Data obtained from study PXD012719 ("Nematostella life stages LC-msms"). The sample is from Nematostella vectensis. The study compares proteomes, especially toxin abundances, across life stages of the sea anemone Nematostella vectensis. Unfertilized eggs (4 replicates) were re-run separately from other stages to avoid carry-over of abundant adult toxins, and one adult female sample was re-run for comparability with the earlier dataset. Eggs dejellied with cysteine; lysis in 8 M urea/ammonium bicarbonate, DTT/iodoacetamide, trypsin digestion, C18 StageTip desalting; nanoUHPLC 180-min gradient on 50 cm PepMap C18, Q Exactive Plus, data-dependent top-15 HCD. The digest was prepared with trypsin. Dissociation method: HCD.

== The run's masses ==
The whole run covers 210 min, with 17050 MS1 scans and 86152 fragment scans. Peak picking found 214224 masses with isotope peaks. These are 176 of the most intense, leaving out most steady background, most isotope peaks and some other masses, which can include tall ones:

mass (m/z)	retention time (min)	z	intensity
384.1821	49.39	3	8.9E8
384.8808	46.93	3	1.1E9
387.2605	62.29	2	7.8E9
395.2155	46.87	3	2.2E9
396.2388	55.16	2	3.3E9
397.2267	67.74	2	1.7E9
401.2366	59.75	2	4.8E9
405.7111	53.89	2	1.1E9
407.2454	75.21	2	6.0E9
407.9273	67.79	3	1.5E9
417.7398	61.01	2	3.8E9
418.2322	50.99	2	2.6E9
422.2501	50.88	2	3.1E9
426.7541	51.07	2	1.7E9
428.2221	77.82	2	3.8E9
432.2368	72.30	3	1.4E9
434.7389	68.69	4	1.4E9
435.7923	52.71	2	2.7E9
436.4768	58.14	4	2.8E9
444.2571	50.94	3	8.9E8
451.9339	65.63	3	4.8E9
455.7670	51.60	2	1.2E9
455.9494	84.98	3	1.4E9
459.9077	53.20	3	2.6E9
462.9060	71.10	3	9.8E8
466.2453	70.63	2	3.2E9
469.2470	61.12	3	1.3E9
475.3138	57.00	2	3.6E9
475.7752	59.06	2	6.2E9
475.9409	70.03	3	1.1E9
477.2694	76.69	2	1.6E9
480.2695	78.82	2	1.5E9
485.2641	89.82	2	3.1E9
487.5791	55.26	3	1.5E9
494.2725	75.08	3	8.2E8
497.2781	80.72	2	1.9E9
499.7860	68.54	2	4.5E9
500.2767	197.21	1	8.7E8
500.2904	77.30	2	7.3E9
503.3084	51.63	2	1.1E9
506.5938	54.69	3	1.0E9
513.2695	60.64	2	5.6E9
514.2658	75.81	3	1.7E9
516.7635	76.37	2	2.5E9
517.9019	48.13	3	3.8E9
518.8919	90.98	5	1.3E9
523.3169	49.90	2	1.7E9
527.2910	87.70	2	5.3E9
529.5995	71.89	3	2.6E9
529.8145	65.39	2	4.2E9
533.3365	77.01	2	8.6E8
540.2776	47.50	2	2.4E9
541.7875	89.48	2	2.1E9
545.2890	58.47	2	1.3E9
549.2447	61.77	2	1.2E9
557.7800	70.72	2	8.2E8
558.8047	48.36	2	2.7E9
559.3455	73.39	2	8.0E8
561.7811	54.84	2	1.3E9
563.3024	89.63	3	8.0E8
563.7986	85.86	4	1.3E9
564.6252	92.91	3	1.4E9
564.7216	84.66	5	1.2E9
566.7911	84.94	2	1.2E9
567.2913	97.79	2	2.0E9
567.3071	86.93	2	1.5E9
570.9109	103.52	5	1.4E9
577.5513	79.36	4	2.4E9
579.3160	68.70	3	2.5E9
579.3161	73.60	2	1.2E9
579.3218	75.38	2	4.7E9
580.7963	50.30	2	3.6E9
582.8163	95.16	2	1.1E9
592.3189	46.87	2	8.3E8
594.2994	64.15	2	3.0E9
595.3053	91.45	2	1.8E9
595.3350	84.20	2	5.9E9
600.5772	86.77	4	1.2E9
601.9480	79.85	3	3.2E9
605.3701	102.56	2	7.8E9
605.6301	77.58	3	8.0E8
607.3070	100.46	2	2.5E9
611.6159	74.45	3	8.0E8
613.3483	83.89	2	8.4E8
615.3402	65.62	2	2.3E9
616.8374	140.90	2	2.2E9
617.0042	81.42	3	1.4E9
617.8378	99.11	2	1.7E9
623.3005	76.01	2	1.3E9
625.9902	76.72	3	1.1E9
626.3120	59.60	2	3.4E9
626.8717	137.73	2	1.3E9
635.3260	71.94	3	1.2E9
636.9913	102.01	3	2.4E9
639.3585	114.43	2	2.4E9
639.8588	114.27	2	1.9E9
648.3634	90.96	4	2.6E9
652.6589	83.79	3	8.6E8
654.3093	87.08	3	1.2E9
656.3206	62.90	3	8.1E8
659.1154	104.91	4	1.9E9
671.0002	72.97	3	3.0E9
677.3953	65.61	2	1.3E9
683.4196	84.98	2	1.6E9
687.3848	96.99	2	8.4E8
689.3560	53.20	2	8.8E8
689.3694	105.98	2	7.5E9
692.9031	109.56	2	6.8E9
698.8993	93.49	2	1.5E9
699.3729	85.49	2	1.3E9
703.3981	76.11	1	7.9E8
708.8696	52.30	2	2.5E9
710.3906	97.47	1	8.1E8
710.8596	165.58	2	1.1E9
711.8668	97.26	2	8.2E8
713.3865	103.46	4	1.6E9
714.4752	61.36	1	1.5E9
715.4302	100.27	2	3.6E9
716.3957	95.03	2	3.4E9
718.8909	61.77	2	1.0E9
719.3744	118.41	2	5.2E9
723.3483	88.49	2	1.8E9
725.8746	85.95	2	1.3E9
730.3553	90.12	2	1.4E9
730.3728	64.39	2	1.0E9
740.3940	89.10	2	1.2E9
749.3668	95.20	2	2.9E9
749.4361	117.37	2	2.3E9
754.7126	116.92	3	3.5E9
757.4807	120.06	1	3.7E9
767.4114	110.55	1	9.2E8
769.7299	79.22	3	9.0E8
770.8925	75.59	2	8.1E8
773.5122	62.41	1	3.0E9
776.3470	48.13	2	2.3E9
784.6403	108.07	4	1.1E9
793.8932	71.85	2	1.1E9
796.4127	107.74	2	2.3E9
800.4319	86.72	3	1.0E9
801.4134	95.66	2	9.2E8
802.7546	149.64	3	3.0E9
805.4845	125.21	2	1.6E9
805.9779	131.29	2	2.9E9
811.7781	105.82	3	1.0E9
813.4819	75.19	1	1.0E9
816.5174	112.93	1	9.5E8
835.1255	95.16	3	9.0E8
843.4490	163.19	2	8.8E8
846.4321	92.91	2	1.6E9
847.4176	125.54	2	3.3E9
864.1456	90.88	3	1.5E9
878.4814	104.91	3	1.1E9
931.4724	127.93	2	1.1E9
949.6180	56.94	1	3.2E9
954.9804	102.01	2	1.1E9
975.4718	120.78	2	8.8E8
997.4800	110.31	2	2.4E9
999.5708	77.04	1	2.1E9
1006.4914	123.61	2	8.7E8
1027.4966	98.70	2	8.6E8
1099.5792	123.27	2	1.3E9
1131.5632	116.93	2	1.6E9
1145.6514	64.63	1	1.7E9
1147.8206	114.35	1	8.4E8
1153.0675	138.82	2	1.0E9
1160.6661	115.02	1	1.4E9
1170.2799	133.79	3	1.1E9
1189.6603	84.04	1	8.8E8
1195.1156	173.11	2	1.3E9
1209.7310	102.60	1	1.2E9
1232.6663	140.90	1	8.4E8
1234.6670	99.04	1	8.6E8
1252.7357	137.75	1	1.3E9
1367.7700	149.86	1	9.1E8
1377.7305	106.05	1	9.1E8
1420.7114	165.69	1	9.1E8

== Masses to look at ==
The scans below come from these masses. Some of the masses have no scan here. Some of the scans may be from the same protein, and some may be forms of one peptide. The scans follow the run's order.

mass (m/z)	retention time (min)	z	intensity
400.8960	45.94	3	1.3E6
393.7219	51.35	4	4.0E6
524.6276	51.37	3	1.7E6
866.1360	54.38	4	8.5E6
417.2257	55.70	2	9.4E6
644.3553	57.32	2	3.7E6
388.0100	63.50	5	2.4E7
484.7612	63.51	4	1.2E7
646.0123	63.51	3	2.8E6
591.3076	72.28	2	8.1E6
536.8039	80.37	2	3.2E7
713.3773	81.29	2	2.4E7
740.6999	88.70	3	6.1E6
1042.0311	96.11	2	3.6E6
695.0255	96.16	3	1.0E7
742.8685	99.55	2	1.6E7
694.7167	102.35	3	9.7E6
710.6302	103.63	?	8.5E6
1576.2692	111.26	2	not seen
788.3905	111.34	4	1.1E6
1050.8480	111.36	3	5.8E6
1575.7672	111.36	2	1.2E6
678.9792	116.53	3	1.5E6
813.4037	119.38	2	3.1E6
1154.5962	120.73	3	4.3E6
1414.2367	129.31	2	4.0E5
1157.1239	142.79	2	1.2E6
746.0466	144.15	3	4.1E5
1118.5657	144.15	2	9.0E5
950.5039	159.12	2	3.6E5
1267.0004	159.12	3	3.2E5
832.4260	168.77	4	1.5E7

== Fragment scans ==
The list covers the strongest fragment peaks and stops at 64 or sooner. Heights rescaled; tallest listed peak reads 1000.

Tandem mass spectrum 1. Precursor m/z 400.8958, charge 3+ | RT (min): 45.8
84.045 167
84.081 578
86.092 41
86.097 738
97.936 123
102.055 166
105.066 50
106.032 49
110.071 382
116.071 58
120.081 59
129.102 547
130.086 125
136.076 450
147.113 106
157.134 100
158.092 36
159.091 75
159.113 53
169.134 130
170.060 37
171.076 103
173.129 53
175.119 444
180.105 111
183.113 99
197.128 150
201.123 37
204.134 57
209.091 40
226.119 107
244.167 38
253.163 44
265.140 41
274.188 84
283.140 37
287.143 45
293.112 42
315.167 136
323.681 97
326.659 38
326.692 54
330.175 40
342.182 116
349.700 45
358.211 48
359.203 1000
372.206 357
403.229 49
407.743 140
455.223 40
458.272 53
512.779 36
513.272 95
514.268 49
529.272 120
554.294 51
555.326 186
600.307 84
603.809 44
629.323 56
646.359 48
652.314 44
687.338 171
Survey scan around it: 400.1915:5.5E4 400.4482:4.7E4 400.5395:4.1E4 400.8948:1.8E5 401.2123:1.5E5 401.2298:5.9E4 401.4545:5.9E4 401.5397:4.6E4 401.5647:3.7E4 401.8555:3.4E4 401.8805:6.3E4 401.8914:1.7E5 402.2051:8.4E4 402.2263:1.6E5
Marked peaks: y3 at 359.203 | Imm-K-NH3 at 84.081 | b2 2+ at 129.102 | Imm-Y at 136.076 | y1 at 175.119 | b6 2+ at 372.206 | y5 at 555.326 | Imm-E-H2O at 84.045 | Imm-E at 102.055 | PV internal at 197.128 | b5-NH3 2+ at 315.167 | PV-CO internal at 169.134 | y3-NH3 at 342.182 | y3 2+ at 180.105 | b5 2+ at 323.681 | b5-NH3 at 629.323 | y6 2+ at 326.692 | y4 at 458.272 | b3-NH3 at 403.229 | b5 at 646.359 | YE internal at 293.112 | y1-NH3 at 158.092
Putative IDs:
  KKYEPPVPSR (99%)

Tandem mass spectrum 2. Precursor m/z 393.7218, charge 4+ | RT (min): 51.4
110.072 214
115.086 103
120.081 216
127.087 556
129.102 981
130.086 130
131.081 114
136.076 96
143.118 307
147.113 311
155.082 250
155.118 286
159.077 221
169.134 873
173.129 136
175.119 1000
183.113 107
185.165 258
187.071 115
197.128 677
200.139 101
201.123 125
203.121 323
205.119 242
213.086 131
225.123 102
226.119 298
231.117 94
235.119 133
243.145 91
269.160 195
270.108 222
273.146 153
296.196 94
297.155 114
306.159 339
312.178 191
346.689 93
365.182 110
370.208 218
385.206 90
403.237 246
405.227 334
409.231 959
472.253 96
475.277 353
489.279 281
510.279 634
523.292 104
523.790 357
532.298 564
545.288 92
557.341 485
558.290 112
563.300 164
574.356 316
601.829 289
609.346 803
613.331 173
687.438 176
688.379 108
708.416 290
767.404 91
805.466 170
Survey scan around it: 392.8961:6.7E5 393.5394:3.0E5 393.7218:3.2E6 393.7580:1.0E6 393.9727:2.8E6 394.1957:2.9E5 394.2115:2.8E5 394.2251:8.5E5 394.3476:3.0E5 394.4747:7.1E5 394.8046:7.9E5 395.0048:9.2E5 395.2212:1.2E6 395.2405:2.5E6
Marked peaks: y1 at 175.119 | y3 at 409.231 | y5 at 609.346 | y4 at 510.279 | a2 at 127.087 | y6 at 708.416 | b2 at 155.082 | y7 2+ at 403.237 | y3 2+ at 205.119 | b3 at 270.108 | Imm-H at 110.072 | y7 3+ at 269.160 | y2 at 312.178 | y7 at 805.466 | b11-NH3 2+ at 523.292 | PVV internal at 296.196 | b8 at 767.404
Putative IDs:
  GPDAANKLPVVTPHR (99%)

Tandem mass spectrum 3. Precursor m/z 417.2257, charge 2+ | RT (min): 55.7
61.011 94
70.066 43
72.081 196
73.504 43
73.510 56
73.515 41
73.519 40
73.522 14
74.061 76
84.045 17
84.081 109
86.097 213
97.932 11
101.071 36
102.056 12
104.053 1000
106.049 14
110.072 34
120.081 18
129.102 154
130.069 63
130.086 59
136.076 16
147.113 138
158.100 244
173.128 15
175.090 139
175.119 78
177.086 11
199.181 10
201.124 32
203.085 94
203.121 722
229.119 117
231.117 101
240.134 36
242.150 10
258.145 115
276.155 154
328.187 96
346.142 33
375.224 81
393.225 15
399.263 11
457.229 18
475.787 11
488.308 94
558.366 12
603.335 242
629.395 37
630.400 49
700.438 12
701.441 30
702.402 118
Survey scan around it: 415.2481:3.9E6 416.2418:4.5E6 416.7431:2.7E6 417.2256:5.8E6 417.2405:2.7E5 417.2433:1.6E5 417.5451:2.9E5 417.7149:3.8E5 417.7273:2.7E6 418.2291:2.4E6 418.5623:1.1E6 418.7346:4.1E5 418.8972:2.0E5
Marked peaks: Imm-M at 104.053 | a2 at 203.121 | y5 at 603.335 | Imm-L/I at 86.097 | Imm-V at 72.081 | y1-H2O at 129.102 | y2 at 276.155 | y1 at 147.113 | y6 at 702.402 | DL internal at 229.119 | y2-H2O at 258.145 | Imm-K-NH3 at 84.081 | b2 at 231.117 | VDL internal at 328.187 | y4 at 488.308 | y3 at 375.224 | y1-NH3 at 130.086 | b3 at 346.142 | DL-CO internal at 201.124 | DLVE internal at 457.229 | Imm-E-H2O at 84.045 | Imm-E at 102.056
Putative IDs:
  MVDLVEK (99%)

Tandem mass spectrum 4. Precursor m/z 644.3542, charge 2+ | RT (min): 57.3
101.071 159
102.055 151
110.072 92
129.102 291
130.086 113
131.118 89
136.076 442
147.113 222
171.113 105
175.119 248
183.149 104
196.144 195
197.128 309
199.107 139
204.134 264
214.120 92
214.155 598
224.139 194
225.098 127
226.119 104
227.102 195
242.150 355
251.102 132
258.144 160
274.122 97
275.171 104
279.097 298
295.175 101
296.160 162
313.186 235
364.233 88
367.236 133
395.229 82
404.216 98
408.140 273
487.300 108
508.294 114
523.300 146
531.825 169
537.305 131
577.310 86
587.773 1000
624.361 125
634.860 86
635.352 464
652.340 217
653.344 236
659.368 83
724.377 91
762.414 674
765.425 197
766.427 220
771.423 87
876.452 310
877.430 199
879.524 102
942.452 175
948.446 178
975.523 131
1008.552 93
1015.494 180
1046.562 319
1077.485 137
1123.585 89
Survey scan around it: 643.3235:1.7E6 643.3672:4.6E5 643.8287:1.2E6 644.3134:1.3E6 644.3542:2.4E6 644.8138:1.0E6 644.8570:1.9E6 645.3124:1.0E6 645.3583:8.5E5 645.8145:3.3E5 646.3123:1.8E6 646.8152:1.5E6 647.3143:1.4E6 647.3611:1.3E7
Marked peaks: y6 at 762.414 | a2 at 214.155 | prec-H2O 2+ at 635.352 | Imm-Y at 136.076 | b2 at 242.150 | y9 at 1046.562 | y7 at 876.452 | y1-H2O at 129.102 | b3 at 313.186 | y1 at 147.113 | b2-H2O at 224.139 | b3-NH3 at 296.160 | y2-NH3 at 258.144 | a1 at 101.071 | y8 at 975.523 | y4 at 537.305 | y1-NH3 at 130.086 | AV internal at 171.113 | PQ internal at 226.119 | y2 at 275.171 | b3-H2O at 295.175 | VN internal at 214.120 | b10-H2O at 1123.585 | b4-NH3 at 395.229
Putative IDs:
  QLAVNPQYVQK (99%)

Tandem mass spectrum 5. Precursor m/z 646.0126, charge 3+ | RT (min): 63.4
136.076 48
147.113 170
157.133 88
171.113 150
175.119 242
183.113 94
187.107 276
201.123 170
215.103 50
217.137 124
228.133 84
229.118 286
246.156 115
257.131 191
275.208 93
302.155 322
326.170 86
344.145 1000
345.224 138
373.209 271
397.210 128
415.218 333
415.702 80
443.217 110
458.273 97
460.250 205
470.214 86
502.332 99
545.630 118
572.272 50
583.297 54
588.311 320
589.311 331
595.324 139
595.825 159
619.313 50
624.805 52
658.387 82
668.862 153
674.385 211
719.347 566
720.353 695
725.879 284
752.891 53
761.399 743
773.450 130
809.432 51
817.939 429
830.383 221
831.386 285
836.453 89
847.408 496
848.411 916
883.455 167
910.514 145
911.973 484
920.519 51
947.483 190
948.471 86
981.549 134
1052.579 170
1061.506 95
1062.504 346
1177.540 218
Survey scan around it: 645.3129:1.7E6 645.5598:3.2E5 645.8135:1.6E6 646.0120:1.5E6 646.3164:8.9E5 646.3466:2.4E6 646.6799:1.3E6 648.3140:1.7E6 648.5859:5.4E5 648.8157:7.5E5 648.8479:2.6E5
Marked peaks: y14 2+ at 761.399 | y17 2+ at 911.973 | y15 2+ at 817.939 | y16 3+ at 589.311 | b3 at 302.155 | y13 2+ at 725.879 | y6 at 674.385 | y1 at 147.113 | y10 at 1052.579 | y16 2+ at 883.455 | y11 2+ isotope at 595.825 | y12 2+ at 668.862 | b2 at 171.113 | y8 at 910.514 | y11 2+ at 595.324 | y9 at 981.549 | y7 at 773.450 | y15 3+ at 545.630 | y4 at 502.332 | y2 at 275.208 | ANFH internal at 470.214 | b6-NH3 at 583.297 | y14-NH3 2+ at 752.891 | y15-NH3 2+ at 809.432
Putative IDs:
  LGMLANFHAAHVGDNLKK (99%)

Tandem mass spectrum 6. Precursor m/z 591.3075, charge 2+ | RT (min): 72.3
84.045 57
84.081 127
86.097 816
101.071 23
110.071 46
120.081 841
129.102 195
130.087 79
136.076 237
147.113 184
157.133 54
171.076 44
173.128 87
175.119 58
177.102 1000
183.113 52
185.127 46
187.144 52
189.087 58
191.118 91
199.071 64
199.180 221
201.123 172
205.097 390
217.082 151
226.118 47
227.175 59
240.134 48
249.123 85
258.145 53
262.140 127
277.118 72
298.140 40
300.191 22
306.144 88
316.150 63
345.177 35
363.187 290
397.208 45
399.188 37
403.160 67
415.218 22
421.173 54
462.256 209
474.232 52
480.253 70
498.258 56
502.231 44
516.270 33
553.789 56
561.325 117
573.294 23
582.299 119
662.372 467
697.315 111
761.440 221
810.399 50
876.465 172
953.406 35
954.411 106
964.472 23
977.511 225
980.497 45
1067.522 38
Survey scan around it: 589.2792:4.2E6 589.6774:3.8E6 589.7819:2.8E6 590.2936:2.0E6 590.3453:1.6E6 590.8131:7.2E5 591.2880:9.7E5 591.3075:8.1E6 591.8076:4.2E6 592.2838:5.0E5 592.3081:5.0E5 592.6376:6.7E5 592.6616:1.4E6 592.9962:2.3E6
Marked peaks: a2 at 177.102 | Imm-F at 120.081 | y6 at 662.372 | b2 at 205.097 | y3 at 363.187 | y9 at 977.511 | y7 at 761.440 | y4 at 462.256 | y1-H2O at 129.102 | y1 at 147.113 | VT internal at 201.123 | y8 at 876.465 | TD internal at 217.082 | Imm-K-NH3 at 84.081 | y2 at 262.140 | prec-H2O 2+ at 582.299 | y5 at 561.325 | b3 at 306.144 | VT-CO internal at 173.128 | FT internal at 249.123 | y1-NH3 at 130.087 | y9-H2O 2+ at 480.253 | b4-H2O at 403.160 | TD-H2O internal at 199.071 | TDV internal at 316.150 | TD-CO internal at 189.087 | y10-H2O 2+ at 553.789 | b4 at 421.173 | VT-H2O internal at 183.113 | b5-H2O at 502.231 | TDV-H2O internal at 298.140 | y3-H2O at 345.177 | DVTV internal at 415.218 | VTV internal at 300.191
Putative IDs:
  GFTDVTVVTDK (99%)

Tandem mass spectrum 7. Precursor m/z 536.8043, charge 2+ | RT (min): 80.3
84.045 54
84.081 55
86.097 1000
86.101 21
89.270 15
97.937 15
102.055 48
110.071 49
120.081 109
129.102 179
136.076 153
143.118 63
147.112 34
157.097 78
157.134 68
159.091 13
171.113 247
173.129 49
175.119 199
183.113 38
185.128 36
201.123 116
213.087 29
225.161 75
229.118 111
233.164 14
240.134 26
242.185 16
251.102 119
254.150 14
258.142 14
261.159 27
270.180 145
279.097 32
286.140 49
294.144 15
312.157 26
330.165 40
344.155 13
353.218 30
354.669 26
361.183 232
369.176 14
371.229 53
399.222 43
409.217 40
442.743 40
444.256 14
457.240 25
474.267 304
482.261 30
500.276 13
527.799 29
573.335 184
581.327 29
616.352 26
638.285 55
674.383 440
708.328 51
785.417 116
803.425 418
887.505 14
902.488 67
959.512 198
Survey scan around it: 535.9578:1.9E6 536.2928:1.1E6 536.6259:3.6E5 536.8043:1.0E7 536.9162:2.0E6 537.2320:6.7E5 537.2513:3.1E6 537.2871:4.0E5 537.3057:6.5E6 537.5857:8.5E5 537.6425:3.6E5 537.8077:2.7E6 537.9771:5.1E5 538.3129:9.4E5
Marked peaks: Imm-L/I at 86.097 | y6 at 674.383 | y7 at 803.425 | y4 at 474.267 | b2 at 171.113 | y3 at 361.183 | y1 at 175.119 | y9 at 959.512 | y5 at 573.335 | GV-CO internal at 129.102 | b3 at 270.180 | TV internal at 201.123 | y7-H2O at 785.417 | VE internal at 229.118 | GV internal at 157.097 | y8 at 902.488 | a2 at 143.118 | Imm-E-H2O at 84.045 | a4 at 371.229 | TV-CO internal at 173.129 | GVE internal at 286.140 | Imm-E at 102.055 | b4 at 399.222 | VET internal at 330.165 | y8-H2O 2+ at 442.743 | TV-H2O internal at 183.113 | b5-H2O at 482.261 | b6-H2O at 581.327 | prec-H2O 2+ at 527.799 | VET-H2O internal at 312.157 | y4-NH3 at 457.240 | a3 at 242.185 | y3-NH3 at 344.155 | b5 at 500.276
Putative IDs:
  LGVETVLGER (99%)

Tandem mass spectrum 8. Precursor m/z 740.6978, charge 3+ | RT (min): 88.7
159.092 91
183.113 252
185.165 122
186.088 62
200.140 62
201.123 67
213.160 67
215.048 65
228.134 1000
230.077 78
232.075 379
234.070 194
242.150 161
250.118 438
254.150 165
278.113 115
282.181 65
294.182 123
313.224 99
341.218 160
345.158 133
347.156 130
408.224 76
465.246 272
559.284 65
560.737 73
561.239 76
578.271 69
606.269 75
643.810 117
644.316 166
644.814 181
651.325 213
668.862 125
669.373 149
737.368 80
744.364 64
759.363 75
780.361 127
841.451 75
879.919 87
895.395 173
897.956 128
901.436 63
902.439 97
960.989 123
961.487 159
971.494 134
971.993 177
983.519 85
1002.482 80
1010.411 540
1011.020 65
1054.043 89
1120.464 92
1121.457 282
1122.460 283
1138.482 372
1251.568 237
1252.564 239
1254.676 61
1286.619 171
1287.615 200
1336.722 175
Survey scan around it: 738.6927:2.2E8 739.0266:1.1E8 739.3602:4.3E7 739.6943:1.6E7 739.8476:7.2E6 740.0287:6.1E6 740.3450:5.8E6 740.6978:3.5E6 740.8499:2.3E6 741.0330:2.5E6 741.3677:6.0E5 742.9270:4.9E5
Marked peaks: a2 at 250.118 | y18 2+ isotope at 971.993 | y13 at 1336.722 | y6 at 669.373 | y18 2+ at 971.494 | y17 2+ at 897.956 | y13 2+ at 668.862 | b2 at 278.113 | y8 at 841.451
Putative IDs:
  NYFSSFHPPTSLTASLNAHK selected as M+1 (70%)

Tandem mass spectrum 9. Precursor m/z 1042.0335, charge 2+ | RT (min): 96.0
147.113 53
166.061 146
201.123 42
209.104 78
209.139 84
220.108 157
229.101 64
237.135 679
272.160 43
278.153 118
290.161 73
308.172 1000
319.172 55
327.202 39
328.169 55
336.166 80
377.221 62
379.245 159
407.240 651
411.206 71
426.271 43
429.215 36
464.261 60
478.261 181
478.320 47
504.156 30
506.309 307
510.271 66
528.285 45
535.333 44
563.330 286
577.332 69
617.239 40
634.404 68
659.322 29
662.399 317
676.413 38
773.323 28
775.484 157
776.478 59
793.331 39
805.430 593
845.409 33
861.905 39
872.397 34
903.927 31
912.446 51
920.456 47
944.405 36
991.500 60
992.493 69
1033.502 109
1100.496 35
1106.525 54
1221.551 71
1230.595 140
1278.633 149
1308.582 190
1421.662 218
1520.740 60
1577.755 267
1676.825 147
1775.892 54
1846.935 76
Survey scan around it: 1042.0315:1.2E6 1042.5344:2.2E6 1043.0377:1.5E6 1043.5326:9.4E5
Marked peaks: b3 at 308.172 | b2 at 237.135 | b4 at 407.240 | y7 at 805.430 | b7 at 662.399 | b5 at 506.309 | b6 at 563.330 | y15 at 1577.755 | y13 at 1421.662 | y12 at 1308.582 | a4 at 379.245 | b8 at 775.484 | b13 at 1278.633 | y16 at 1676.825 | y2 at 278.153 | a2 at 209.139 | HA internal at 209.104 | y18 at 1846.935 | b3-H2O at 290.161 | y11 at 1221.551 | y19 2+ at 992.493 | y5 at 577.332 | a7 at 634.404 | PM internal at 229.101 | y3 at 377.221 | y14 at 1520.740 | y9 at 991.500 | PMV internal at 328.169 | y17 at 1775.892 | y10 at 1106.525 | y1 at 147.113 | y8 at 920.456 | PMVTV internal at 528.285 | a6 at 535.333 | LS internal at 201.123 | AVVG internal at 327.202 | PMVT internal at 429.215 | PMVTVM internal at 659.322
Putative IDs:
  VHAVVGVLSDDADPMVTVMK (99%)

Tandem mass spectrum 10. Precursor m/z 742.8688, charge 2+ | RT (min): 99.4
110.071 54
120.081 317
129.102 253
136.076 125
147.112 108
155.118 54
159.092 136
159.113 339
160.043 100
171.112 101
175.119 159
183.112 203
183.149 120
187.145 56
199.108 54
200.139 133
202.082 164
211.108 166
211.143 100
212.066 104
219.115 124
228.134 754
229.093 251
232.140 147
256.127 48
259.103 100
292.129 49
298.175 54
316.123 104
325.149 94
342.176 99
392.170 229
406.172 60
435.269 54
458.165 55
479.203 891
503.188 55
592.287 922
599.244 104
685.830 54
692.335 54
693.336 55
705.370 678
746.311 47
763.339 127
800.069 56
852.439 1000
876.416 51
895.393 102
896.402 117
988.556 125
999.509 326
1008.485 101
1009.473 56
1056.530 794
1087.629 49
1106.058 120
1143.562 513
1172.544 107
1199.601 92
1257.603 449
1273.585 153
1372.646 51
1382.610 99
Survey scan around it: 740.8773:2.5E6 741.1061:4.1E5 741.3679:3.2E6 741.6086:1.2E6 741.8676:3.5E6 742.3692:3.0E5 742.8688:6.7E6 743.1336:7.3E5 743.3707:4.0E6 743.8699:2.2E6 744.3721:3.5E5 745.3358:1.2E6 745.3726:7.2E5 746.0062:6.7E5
Marked peaks: y7 at 852.439 | y5 at 592.287 | y4 at 479.203 | y9 at 1056.530 | b2 at 228.134 | y6 at 705.370 | y10 at 1143.562 | y11 at 1257.603 | y8 at 999.509 | Imm-F at 120.081 | NN internal at 229.093 | y3 at 392.170 | b2-NH3 at 211.108 | NS internal at 202.082 | y1 at 175.119 | y2 at 232.140 | a2 at 200.139 | b7-NH3 at 763.339 | NNS internal at 316.123 | NSG internal at 259.103 | b3 at 342.176 | b3-NH3 at 325.149 | NSGF internal at 406.172 | SGF internal at 292.129
Putative IDs:
  INNSGFFILSC(cam)GR (99%)

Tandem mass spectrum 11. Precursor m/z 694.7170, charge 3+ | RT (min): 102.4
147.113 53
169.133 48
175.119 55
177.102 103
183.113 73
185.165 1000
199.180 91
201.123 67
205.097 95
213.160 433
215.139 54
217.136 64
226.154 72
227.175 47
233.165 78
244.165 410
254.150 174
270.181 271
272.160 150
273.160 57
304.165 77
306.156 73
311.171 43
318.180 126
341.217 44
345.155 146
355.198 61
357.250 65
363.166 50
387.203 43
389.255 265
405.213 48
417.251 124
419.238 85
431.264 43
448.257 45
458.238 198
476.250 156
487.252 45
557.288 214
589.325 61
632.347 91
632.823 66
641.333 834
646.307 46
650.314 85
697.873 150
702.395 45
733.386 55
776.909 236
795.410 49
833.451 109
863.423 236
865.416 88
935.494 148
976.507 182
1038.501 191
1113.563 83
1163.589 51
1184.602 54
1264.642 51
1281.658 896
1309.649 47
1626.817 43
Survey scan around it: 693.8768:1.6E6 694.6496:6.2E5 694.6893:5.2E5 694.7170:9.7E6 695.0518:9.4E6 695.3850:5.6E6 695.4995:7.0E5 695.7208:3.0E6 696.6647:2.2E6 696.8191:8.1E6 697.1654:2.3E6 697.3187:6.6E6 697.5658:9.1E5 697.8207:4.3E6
Marked peaks: a2 at 185.165 | y11 at 1281.658 | y11 2+ at 641.333 | b2 at 213.160 | y2 at 244.165 | b3 at 270.181 | a4 at 389.255 | y14 2+ at 776.909 | y7 at 863.423 | y9 2+ at 557.288 | y8 at 976.507 | ISA-H2O internal at 254.150 | ISA internal at 272.160 | y12 2+ at 697.873 | y17 2+ at 935.494 | GFI internal at 318.180 | b4 at 417.251 | y15 2+ at 833.451 | GF-CO internal at 177.102 | GF internal at 205.097 | PAHINV internal at 632.347 | y5 at 650.314 | IPAH internal at 419.238 | y9 at 1113.563 | VGF internal at 304.165 | PAH internal at 306.156 | IS-H2O internal at 183.113 | y2-H2O at 226.154 | IS internal at 201.123 | y11-NH3 2+ at 632.823 | y3-H2O at 355.198 | y10 at 1184.602 | y1 at 147.113 | y11-NH3 at 1264.642 | GFIS internal at 405.213 | y4 at 487.252
Putative IDs:
  LVGFISAIPAHINVYNEPK (99%)

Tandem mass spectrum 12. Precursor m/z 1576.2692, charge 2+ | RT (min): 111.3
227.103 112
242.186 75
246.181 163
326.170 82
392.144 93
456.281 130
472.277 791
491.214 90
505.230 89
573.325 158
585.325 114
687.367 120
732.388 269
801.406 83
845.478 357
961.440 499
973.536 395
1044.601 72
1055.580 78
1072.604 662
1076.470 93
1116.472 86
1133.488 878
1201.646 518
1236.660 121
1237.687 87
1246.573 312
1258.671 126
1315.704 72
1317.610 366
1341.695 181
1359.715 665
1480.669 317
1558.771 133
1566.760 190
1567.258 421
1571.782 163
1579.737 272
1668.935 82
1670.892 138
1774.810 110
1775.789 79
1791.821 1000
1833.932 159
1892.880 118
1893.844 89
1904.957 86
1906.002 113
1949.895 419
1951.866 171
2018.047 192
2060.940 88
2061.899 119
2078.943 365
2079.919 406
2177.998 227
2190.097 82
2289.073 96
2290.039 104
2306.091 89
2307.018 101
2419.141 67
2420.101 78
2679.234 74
Marked peaks: y16 at 1791.821 | y10 at 1133.488 | y4 at 472.277 | b12 at 1359.715 | b9 at 1072.604 | b10 at 1201.646 | y8 at 961.440 | prec-NH3 2+ at 1567.258 | y18 at 1949.895 | b8 at 973.536 | y12 at 1317.610 | y19 at 2078.943 | b7 at 845.478 | y13 at 1480.669 | y11 at 1246.573 | y14 at 1579.737 | b6 at 732.388 | y20 at 2177.998 | b18 at 2018.047 | prec-H2O 2+ at 1566.760 | b12-H2O at 1341.695 | y2 at 246.181 | b14 at 1571.782 | b16 at 1833.932 | y5 at 573.325 | b4 at 456.281 | b11 at 1258.671 | y6 at 687.367 | y19-NH3 at 2061.899 | y17 at 1892.880 | b5 at 585.325 | PE internal at 227.103 | y16-NH3 at 1774.810 | DEF internal at 392.144 | y9 at 1076.470 | VDEF internal at 491.214 | DEFL internal at 505.230 | y19-H2O at 2060.940 | y10-NH3 at 1116.472 | b17 at 1904.957 | y7 at 801.406 | PEV internal at 326.170 | b20 at 2190.097 | b9-NH3 at 1055.580 | b2 at 242.186 | b24 at 2679.234 | y22 at 2419.141
Putative IDs:
  LKVDEFLQVEGTPDVYAIGDC(cam)NNTPEVK selected as M+1 (99%)

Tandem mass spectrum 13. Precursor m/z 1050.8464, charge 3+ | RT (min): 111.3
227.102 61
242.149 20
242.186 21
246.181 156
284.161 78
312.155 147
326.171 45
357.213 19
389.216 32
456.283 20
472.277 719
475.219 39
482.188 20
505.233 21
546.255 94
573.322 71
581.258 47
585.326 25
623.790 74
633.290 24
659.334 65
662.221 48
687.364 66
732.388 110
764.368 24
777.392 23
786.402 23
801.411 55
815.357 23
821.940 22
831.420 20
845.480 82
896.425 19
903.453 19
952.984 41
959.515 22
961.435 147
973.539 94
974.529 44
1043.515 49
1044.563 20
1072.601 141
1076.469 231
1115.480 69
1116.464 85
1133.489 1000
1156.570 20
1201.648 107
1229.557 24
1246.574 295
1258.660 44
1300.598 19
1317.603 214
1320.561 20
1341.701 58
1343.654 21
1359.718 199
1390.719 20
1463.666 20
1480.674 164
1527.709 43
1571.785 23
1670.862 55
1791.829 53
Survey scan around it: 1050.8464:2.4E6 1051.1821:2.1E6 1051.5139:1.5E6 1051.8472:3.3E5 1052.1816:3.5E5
Marked peaks: y10 at 1133.489 | y4 at 472.277 | y11 at 1246.574 | y9 at 1076.469 | y12 at 1317.603 | b12 at 1359.718 | y13 at 1480.674 | y2 at 246.181 | PDV internal at 312.155 | y8 at 961.435 | b9 at 1072.601 | b6 at 732.388 | b10 at 1201.648 | b8 at 973.539 | PDVYA internal at 546.255 | y10-NH3 at 1116.464 | b7 at 845.480 | b5-H2O 2+ at 284.161 | y11 2+ at 623.790 | y5 at 573.322 | y10-H2O at 1115.480 | y6 at 687.364 | PE internal at 227.102 | b12-H2O at 1341.701 | b15 at 1670.862 | y7 at 801.411 | y16 at 1791.829 | PEV internal at 326.171 | b11 at 1258.660 | b17 2+ at 952.984 | PDVY internal at 475.219 | FLQ internal at 389.216 | b5 at 585.326 | y11-NH3 at 1229.557 | b14-H2O 2+ at 777.392 | b14 at 1571.785 | b14 2+ at 786.402 | DEFL internal at 505.233 | b2 at 242.186 | y13-NH3 at 1463.666 | b4 at 456.283 | LQ internal at 242.149 | y3-H2O at 357.213 | y16 2+ at 896.425 | y12-NH3 at 1300.598
Putative IDs:
  LKVDEFLQVEGTPDVYAIGDC(cam)NNTPEVK (99%)

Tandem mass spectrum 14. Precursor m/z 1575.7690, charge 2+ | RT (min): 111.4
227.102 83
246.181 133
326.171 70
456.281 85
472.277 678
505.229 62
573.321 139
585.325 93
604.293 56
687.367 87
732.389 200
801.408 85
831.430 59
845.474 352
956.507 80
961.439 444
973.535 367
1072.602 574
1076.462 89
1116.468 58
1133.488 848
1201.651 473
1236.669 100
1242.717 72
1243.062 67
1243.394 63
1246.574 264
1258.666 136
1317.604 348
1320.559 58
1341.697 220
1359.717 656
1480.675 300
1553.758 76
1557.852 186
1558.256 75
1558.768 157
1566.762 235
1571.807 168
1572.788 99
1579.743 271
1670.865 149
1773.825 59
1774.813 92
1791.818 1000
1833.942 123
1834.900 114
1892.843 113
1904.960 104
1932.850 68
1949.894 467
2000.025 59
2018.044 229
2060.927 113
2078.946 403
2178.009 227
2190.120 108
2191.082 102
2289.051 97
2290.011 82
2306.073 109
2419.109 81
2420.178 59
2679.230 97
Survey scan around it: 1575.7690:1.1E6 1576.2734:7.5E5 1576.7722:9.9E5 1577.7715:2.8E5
Same neutral mass as scan 13, in a different charge state and at about the same time. Shared peaks include scan 13's y7, y8, y9, y10, y11, y12, y13 and y16.
Marked peaks: y16 at 1791.818 | y10 at 1133.488 | y4 at 472.277 | b12 at 1359.717 | b9 at 1072.602 | b10 at 1201.651 | y18 at 1949.894 | y8 at 961.439 | y19 at 2078.946 | b8 at 973.535 | b7 at 845.474 | y12 at 1317.604 | y13 at 1480.675 | y14 at 1579.743 | y11 at 1246.574 | prec-H2O 2+ at 1566.762 | b18 at 2018.044 | y20 at 2178.009 | b12-H2O at 1341.697 | b6 at 732.389 | b14 at 1571.807 | b15 at 1670.865 | y5 at 573.321 | b11 at 1258.666 | y2 at 246.181 | b16 at 1833.942 | y19-H2O at 2060.927 | y21 at 2306.073 | b20 at 2190.120 | b17 at 1904.960 | b24 at 2679.230 | y21-NH3 at 2289.051 | b5 at 585.325 | y16-NH3 at 1774.813 | y9 at 1076.462 | y6 at 687.367 | b4 at 456.281 | y7 at 801.408 | PE internal at 227.102 | b8-NH3 at 956.507 | PEV internal at 326.171 | y18-NH3 at 1932.850 | DEFL internal at 505.229 | b18-H2O at 2000.025 | y16-H2O at 1773.825 | y10-NH3 at 1116.468
Putative IDs:
  LKVDEFLQVEGTPDVYAIGDC(cam)NNTPEVK (99%)

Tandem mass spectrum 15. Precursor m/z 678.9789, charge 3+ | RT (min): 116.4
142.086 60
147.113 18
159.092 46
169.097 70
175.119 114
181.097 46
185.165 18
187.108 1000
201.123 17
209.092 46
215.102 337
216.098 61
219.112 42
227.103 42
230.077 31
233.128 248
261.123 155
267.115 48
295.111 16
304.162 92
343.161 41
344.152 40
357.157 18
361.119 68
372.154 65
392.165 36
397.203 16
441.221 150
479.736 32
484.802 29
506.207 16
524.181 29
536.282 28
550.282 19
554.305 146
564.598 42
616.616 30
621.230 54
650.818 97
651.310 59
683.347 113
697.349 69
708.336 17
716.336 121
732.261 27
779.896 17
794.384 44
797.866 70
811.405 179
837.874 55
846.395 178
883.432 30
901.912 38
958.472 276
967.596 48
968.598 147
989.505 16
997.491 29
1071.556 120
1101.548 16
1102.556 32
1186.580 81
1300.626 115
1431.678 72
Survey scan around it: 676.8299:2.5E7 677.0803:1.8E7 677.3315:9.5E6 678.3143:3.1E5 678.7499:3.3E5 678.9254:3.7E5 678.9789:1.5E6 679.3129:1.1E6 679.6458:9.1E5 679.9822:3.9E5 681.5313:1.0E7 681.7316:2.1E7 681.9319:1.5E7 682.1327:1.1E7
Marked peaks: a2 at 187.108 | b2 at 215.102 | y7 at 958.472 | PY-CO internal at 233.128 | y6 at 811.405 | y13 2+ at 846.395 | PY internal at 261.123 | y3 at 441.221 | y4 at 554.305 | y11 2+ at 716.336 | y8 at 1071.556 | y10 at 1300.626 | y1 at 175.119 | y5 at 683.347 | y10 2+ at 650.818 | y2 at 304.162 | y9 at 1186.580 | y11 at 1431.678 | y12 2+ at 797.866 | MND internal at 361.119 | y13-NH3 2+ at 837.874 | PYMND internal at 621.230 | YM-CO internal at 267.115 | EP-H2O internal at 209.092 | y6-NH3 at 794.384 | y13 3+ at 564.598 | EP internal at 227.103 | NDL internal at 343.161 | y14-H2O 2+ at 901.912 | PYM internal at 392.165 | y7 2+ at 479.736 | ND internal at 230.077 | YMND internal at 524.181 | y8 2+ at 536.282 | PYMN internal at 506.207 | YM internal at 295.111 | y6-H2O 2+ at 397.203
Putative IDs:
  DVEPYMNDLFQELHER (99%)

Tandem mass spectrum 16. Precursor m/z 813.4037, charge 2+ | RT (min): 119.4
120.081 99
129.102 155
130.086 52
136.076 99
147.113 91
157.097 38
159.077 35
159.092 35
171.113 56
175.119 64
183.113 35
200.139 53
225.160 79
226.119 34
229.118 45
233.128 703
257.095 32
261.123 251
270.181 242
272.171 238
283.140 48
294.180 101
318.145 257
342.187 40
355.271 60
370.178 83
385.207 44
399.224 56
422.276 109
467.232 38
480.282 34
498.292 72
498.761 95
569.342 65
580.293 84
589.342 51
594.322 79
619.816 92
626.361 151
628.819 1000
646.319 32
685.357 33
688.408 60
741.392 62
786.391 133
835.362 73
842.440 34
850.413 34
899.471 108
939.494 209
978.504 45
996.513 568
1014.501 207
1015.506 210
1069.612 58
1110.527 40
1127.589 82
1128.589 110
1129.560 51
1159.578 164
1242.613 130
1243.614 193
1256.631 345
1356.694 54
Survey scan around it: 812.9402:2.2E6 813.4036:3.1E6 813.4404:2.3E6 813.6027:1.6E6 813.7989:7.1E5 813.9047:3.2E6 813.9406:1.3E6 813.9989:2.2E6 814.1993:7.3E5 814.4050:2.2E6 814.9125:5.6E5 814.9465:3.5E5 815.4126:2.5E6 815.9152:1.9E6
Marked peaks: y11 2+ at 628.819 | PY-CO internal at 233.128 | y9 at 996.513 | y11 at 1256.631 | PYG internal at 318.145 | PY internal at 261.123 | y8 at 939.494 | y10 at 1159.578 | y1-H2O at 129.102 | y3 at 422.276 | y2 at 294.180 | Imm-F at 120.081 | Imm-Y at 136.076 | y9 2+ at 498.761 | y11-H2O 2+ at 619.816 | y1 at 147.113 | y10 2+ at 580.293 | b3 at 370.178 | y5 at 594.322 | y6 at 741.392 | y1-NH3 at 130.086 | y9-H2O at 978.504 | a3 at 342.187 | b4 at 467.232 | y7 at 842.440 | y12 2+ at 685.357 | PTFGDK internal at 646.319 | b2 at 257.095
Putative IDs:
  C(pyrocam)LIPYGPTFGDKFK (75%)

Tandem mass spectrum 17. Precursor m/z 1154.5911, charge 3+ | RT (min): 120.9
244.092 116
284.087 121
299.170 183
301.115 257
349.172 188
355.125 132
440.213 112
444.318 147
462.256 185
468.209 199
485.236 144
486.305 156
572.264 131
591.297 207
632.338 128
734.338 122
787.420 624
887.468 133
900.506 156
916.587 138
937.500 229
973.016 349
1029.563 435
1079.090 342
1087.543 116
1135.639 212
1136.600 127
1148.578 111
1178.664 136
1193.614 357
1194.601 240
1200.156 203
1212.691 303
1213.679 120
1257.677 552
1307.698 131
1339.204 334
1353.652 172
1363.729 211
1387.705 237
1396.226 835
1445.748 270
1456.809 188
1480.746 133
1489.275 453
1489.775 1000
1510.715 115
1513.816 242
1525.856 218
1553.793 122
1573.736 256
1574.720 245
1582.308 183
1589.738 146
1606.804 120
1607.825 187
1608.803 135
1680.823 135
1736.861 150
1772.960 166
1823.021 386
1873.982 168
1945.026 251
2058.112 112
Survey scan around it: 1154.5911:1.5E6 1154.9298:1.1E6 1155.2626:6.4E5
Marked peaks: y28 2+ isotope at 1489.775 | y26 2+ at 1396.226 | y7 at 787.420 | y24 2+ at 1257.677 | y28 2+ at 1489.275 | y20 2+ at 1029.563 | y19 2+ at 973.016 | y21 2+ at 1079.090 | y25 2+ at 1339.204 | y11 at 1212.691 | y27 2+ at 1445.748 | NGE internal at 301.115 | y19 at 1945.026 | y14 at 1513.816 | y26-NH3 2+ at 1387.705 | y18 2+ at 937.500 | y22 2+ at 1135.639 | y5 at 591.297 | y23 2+ at 1200.156 | b5-NH3 at 468.209 | y3 at 349.172 | y13 at 1456.809 | y4 at 462.256 | y30 2+ at 1582.308 | b3 at 299.170 | y18 at 1873.982 | y17 at 1772.960 | y8 at 900.506 | b5 at 485.236 | y28-NH3 2+ at 1480.746 | b6 at 572.264 | y29 2+ at 1553.793 | y20 at 2058.112 | prec-H2O 3+ at 1148.578
Putative IDs:
  LANGESVNYDELVIATGTTGPFPSKLPVEIDSK (99%)

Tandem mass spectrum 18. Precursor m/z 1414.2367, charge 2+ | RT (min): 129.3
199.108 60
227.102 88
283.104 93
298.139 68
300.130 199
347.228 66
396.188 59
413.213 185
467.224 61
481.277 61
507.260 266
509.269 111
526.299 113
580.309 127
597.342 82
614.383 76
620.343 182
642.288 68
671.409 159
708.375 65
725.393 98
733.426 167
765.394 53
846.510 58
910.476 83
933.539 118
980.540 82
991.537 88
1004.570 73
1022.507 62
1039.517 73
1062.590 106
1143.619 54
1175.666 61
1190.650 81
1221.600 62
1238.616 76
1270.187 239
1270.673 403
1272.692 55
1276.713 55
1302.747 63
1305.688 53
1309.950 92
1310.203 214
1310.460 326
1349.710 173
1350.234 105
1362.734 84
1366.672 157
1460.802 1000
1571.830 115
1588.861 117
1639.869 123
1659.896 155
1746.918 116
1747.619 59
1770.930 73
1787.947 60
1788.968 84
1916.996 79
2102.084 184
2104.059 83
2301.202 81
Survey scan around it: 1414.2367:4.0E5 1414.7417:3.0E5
Marked peaks: y13 at 1460.802 | y4 at 507.260 | b3 at 300.130 | b4 at 413.213 | y19 at 2102.084 | y5 at 620.343 | y6 at 733.426 | b13 at 1366.672 | y15 at 1659.896 | b6-NH3 at 580.309 | y8 at 933.539 | y14 at 1588.861 | y14-NH3 at 1571.830 | b5 at 526.299 | b5-NH3 at 509.269 | y9 at 1062.590 | b7 at 725.393 | b3-NH3 at 283.104 | b9 at 910.476 | y17 at 1916.996 | b12 at 1238.616 | b10 at 1039.517 | y16-NH3 at 1770.930 | y3 at 347.228 | y10 at 1175.666 | y16 at 1787.947 | b4-NH3 at 396.188 | y7 at 846.510 | y11 at 1276.713 | b8-NH3 at 765.394
Putative IDs:
  NGQLLAQGQEQAQPSTLESLLLC(cam)TVK selected as M+1 (99%)

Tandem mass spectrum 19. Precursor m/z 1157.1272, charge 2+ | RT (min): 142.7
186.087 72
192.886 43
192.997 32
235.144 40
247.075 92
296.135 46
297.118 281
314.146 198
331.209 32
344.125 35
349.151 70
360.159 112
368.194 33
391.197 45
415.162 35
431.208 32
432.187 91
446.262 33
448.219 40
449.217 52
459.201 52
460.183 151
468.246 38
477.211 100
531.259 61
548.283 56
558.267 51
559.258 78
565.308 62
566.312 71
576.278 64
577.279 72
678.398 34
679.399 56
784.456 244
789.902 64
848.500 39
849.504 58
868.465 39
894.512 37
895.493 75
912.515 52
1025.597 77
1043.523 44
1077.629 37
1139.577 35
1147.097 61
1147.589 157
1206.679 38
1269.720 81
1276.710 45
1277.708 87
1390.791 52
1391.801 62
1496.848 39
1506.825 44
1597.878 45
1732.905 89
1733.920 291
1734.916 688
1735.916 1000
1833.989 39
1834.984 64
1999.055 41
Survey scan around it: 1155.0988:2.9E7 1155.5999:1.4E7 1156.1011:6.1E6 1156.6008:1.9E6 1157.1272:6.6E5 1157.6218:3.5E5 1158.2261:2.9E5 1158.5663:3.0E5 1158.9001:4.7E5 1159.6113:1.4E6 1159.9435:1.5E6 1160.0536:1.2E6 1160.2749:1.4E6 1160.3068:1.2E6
Marked peaks: y7 at 784.456 | b3 at 360.159 | b2 at 247.075 | y11 at 1269.720 | y9 at 1025.597 | y8-NH3 at 895.493 | y8 at 912.515 | b9 at 1043.523 | y13 at 1496.848 | y8-H2O at 894.512 | b10-NH3 at 1139.577 | y4 at 446.262
Putative IDs:
  DMLLNQTNLLMLQPLQEVAK selected as M+1 (90%)

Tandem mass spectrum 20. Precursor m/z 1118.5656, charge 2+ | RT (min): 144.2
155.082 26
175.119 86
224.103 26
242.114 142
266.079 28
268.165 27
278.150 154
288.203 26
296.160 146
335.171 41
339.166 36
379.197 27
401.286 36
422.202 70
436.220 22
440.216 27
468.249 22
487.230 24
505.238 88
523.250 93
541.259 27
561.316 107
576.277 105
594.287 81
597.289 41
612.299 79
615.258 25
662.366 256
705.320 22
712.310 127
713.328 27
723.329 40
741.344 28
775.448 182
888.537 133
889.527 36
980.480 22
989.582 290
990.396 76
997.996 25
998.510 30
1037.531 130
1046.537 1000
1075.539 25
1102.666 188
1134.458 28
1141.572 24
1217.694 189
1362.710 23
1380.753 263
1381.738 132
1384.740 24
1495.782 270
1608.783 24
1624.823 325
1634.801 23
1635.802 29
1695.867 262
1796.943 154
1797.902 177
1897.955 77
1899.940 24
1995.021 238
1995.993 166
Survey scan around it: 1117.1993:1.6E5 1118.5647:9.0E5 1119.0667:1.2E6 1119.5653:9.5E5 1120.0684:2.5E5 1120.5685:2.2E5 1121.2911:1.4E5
Marked peaks: y18 2+ at 1046.537 | y13 at 1624.823 | y8 at 989.582 | y12 at 1495.782 | y11 at 1380.753 | y14 at 1695.867 | y5 at 662.366 | y17 at 1995.021 | y10 at 1217.694 | y9 at 1102.666 | y6 at 775.448 | PPT-H2O internal at 278.150 | PPT internal at 296.160 | b3 at 242.114 | y7 at 888.537 | y18-H2O 2+ at 1037.531 | y4 at 561.316 | b6-H2O at 523.250 | y1 at 175.119 | b7-H2O at 594.287 | b7 at 612.299 | y16 at 1897.955 | b5-H2O at 422.202 | PPTTAE internal at 597.289 | b8-H2O at 723.329 | b4 at 339.166 | y3 at 401.286 | b8 at 741.344 | b11 at 1134.458 | b6 at 541.259 | b5 at 440.216 | y2 at 288.203 | b3-H2O at 224.103 | GP internal at 155.082 | PTTAED internal at 615.258 | y17 2+ at 997.996 | PPTTA internal at 468.249
Putative IDs:
  SGPPTTAEDYDITLLTC(cam)LLR (99%)

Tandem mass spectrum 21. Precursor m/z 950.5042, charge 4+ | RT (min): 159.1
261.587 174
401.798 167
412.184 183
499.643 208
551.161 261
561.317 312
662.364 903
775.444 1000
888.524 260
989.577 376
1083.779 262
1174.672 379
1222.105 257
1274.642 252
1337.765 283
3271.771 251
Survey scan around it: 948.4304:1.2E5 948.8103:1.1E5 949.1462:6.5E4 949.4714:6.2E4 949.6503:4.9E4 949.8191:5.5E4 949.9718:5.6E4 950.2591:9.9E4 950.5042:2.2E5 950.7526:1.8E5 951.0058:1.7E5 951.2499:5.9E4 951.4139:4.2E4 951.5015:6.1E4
Marked peaks: y6 at 775.444 | y5 at 662.364 | y8 at 989.577 | y4 at 561.317 | b11 at 1337.765 | y7 at 888.524
Putative IDs:
  VLKPPQWDILFPKSGPPTTAEDYDITLLTC(cam)LLR selected as M+1 (55%)
  VLKPPQ(deam)WDILFPKSGPPTTAEDYDITLLTC(cam)LLR (5%)

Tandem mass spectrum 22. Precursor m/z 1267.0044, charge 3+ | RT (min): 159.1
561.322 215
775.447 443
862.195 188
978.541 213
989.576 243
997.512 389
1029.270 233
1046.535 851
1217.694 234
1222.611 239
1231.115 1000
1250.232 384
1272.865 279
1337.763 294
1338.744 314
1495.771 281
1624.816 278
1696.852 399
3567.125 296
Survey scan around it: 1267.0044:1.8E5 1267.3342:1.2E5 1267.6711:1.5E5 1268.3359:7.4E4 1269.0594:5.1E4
Compared with scan 20, this peptide measures about 1562.87 Da heavier. Recurring here: scan 20's y4, y6, y8, y10, y12, y13 and y18 2+.
Marked peaks: y22 2+ at 1231.115 | y18 2+ at 1046.535 | y6 at 775.447 | b11 at 1338.744 | y12 at 1495.771 | y13 at 1624.816 | y8 at 989.576 | y22-NH3 2+ at 1222.611 | y10 at 1217.694 | y4 at 561.322
Putative IDs:
  VLKPPQ(deam)WDILFPKSGPPTTAEDYDITLLTC(cam)LLR (50%)
  VLKPPQWDILFPKSGPPTTAEDYDITLLTC(cam)LLR selected as M+1 (35%)

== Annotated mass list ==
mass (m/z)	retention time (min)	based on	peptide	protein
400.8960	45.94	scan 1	KKYEPPVPSR	26S proteasome regulatory subunit 4 (A7T284)
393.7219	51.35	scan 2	GPDAANKLPVVTPHR	26S proteasome regulatory subunit 4 (A7T284)
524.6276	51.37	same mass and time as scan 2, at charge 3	GPDAANKLPVVTPHR	26S proteasome regulatory subunit 4 (A7T284)
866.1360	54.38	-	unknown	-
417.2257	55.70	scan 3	MVDLVEK	Ferroptosis suppressor protein 1 (A7S0N6)
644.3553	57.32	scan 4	QLAVNPQYVQK	COP9 signalosome complex subunit 3 (A7S7W5)
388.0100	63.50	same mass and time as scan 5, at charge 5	LGMLANFHAAHVGDNLKK	Ferroptosis suppressor protein 1 (A7S0N6)
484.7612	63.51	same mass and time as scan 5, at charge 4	LGMLANFHAAHVGDNLKK	Ferroptosis suppressor protein 1 (A7S0N6)
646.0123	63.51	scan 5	LGMLANFHAAHVGDNLKK	Ferroptosis suppressor protein 1 (A7S0N6)
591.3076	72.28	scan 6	GFTDVTVVTDK	Ferroptosis suppressor protein 1 (A7S0N6)
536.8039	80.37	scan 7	LGVETVLGER	Ferroptosis suppressor protein 1 (A7S0N6)
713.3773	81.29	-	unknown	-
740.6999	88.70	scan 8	NYFSSFHPPTSLTASLNAHK selected as M+1 (uncertain)	DZIP3-like HEPN domain-containing protein (A7SY36), if the peptide is right
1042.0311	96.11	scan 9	VHAVVGVLSDDADPMVTVMK	26S proteasome regulatory subunit 4 (A7T284)
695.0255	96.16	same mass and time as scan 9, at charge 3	VHAVVGVLSDDADPMVTVMK	26S proteasome regulatory subunit 4 (A7T284)
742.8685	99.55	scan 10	INNSGFFILSC(cam)GR	Ferroptosis suppressor protein 1 (A7S0N6)
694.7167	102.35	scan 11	LVGFISAIPAHINVYNEPK	Glycylpeptide N-tetradecanoyltransferase (A7SPM6)
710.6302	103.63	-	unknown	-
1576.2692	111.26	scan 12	LKVDEFLQVEGTPDVYAIGDC(cam)NNTPEVK selected as M+1	Ferroptosis suppressor protein 1 (A7S0N6)
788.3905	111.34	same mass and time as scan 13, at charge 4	LKVDEFLQVEGTPDVYAIGDC(cam)NNTPEVK	Ferroptosis suppressor protein 1 (A7S0N6)
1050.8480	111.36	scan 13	LKVDEFLQVEGTPDVYAIGDC(cam)NNTPEVK	Ferroptosis suppressor protein 1 (A7S0N6)
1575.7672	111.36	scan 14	LKVDEFLQVEGTPDVYAIGDC(cam)NNTPEVK	Ferroptosis suppressor protein 1 (A7S0N6)
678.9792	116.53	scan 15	DVEPYMNDLFQELHER	Uncharacterized protein (A7RZU7)
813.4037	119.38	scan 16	C(pyrocam)LIPYGPTFGDKFK (uncertain)	Ferroptosis suppressor protein 1 (A7S0N6), if the peptide is right
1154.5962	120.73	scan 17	LANGESVNYDELVIATGTTGPFPSKLPVEIDSK	Ferroptosis suppressor protein 1 (A7S0N6)
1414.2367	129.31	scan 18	NGQLLAQGQEQAQPSTLESLLLC(cam)TVK selected as M+1	Uncharacterized protein (A7RZU7)
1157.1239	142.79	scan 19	DMLLNQTNLLMLQPLQEVAK selected as M+1	Uncharacterized protein (A7RZU7)
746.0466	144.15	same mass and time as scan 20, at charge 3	SGPPTTAEDYDITLLTC(cam)LLR	DZIP3-like HEPN domain-containing protein (A7SY36)
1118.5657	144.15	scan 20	SGPPTTAEDYDITLLTC(cam)LLR	DZIP3-like HEPN domain-containing protein (A7SY36)
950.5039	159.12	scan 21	VLKPPQWDILFPKSGPPTTAEDYDITLLTC(cam)LLR selected as M+1 (uncertain)	DZIP3-like HEPN domain-containing protein (A7SY36), if the peptide is right
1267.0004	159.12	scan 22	VLKPPQ(deam)WDILFPKSGPPTTAEDYDITLLTC(cam)LLR (uncertain)	DZIP3-like HEPN domain-containing protein (A7SY36)
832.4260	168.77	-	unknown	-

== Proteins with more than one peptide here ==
- Scans 1, 2 and 9: 3 peptides of 26S proteasome regulatory subunit 4 (NEMVEDRAFT_v1g176351, A7T284). These scans cover residues 24-33, 43-57 and 157-176 of its 295 residues.
- Scans 3, 5, 6, 7, 10, 12, 13, 14 and 17: 7 peptides of Ferroptosis suppressor protein 1 (NEMVEDRAFT_v1g164994, A7S0N6). These scans cover residues 45-77, 86-92, 150-159, 170-180, 216-261 and 273-285 of its 326 residues. Scan 16 may belong here too.
- Scans 15, 18 and 19: 3 peptides of Uncharacterized protein (NEMVEDRAFT_v1g204606, A7RZU7). These scans cover residues 104-123, 193-208 and 363-388 of its 717 residues.
- Scans 20 and 22: 2 peptides of DZIP3-like HEPN domain-containing protein (NEMVEDRAFT_v1g248040, A7SY36). These scans cover residues 138-170 of its 269 residues. Scans 8 and 21 may belong here too.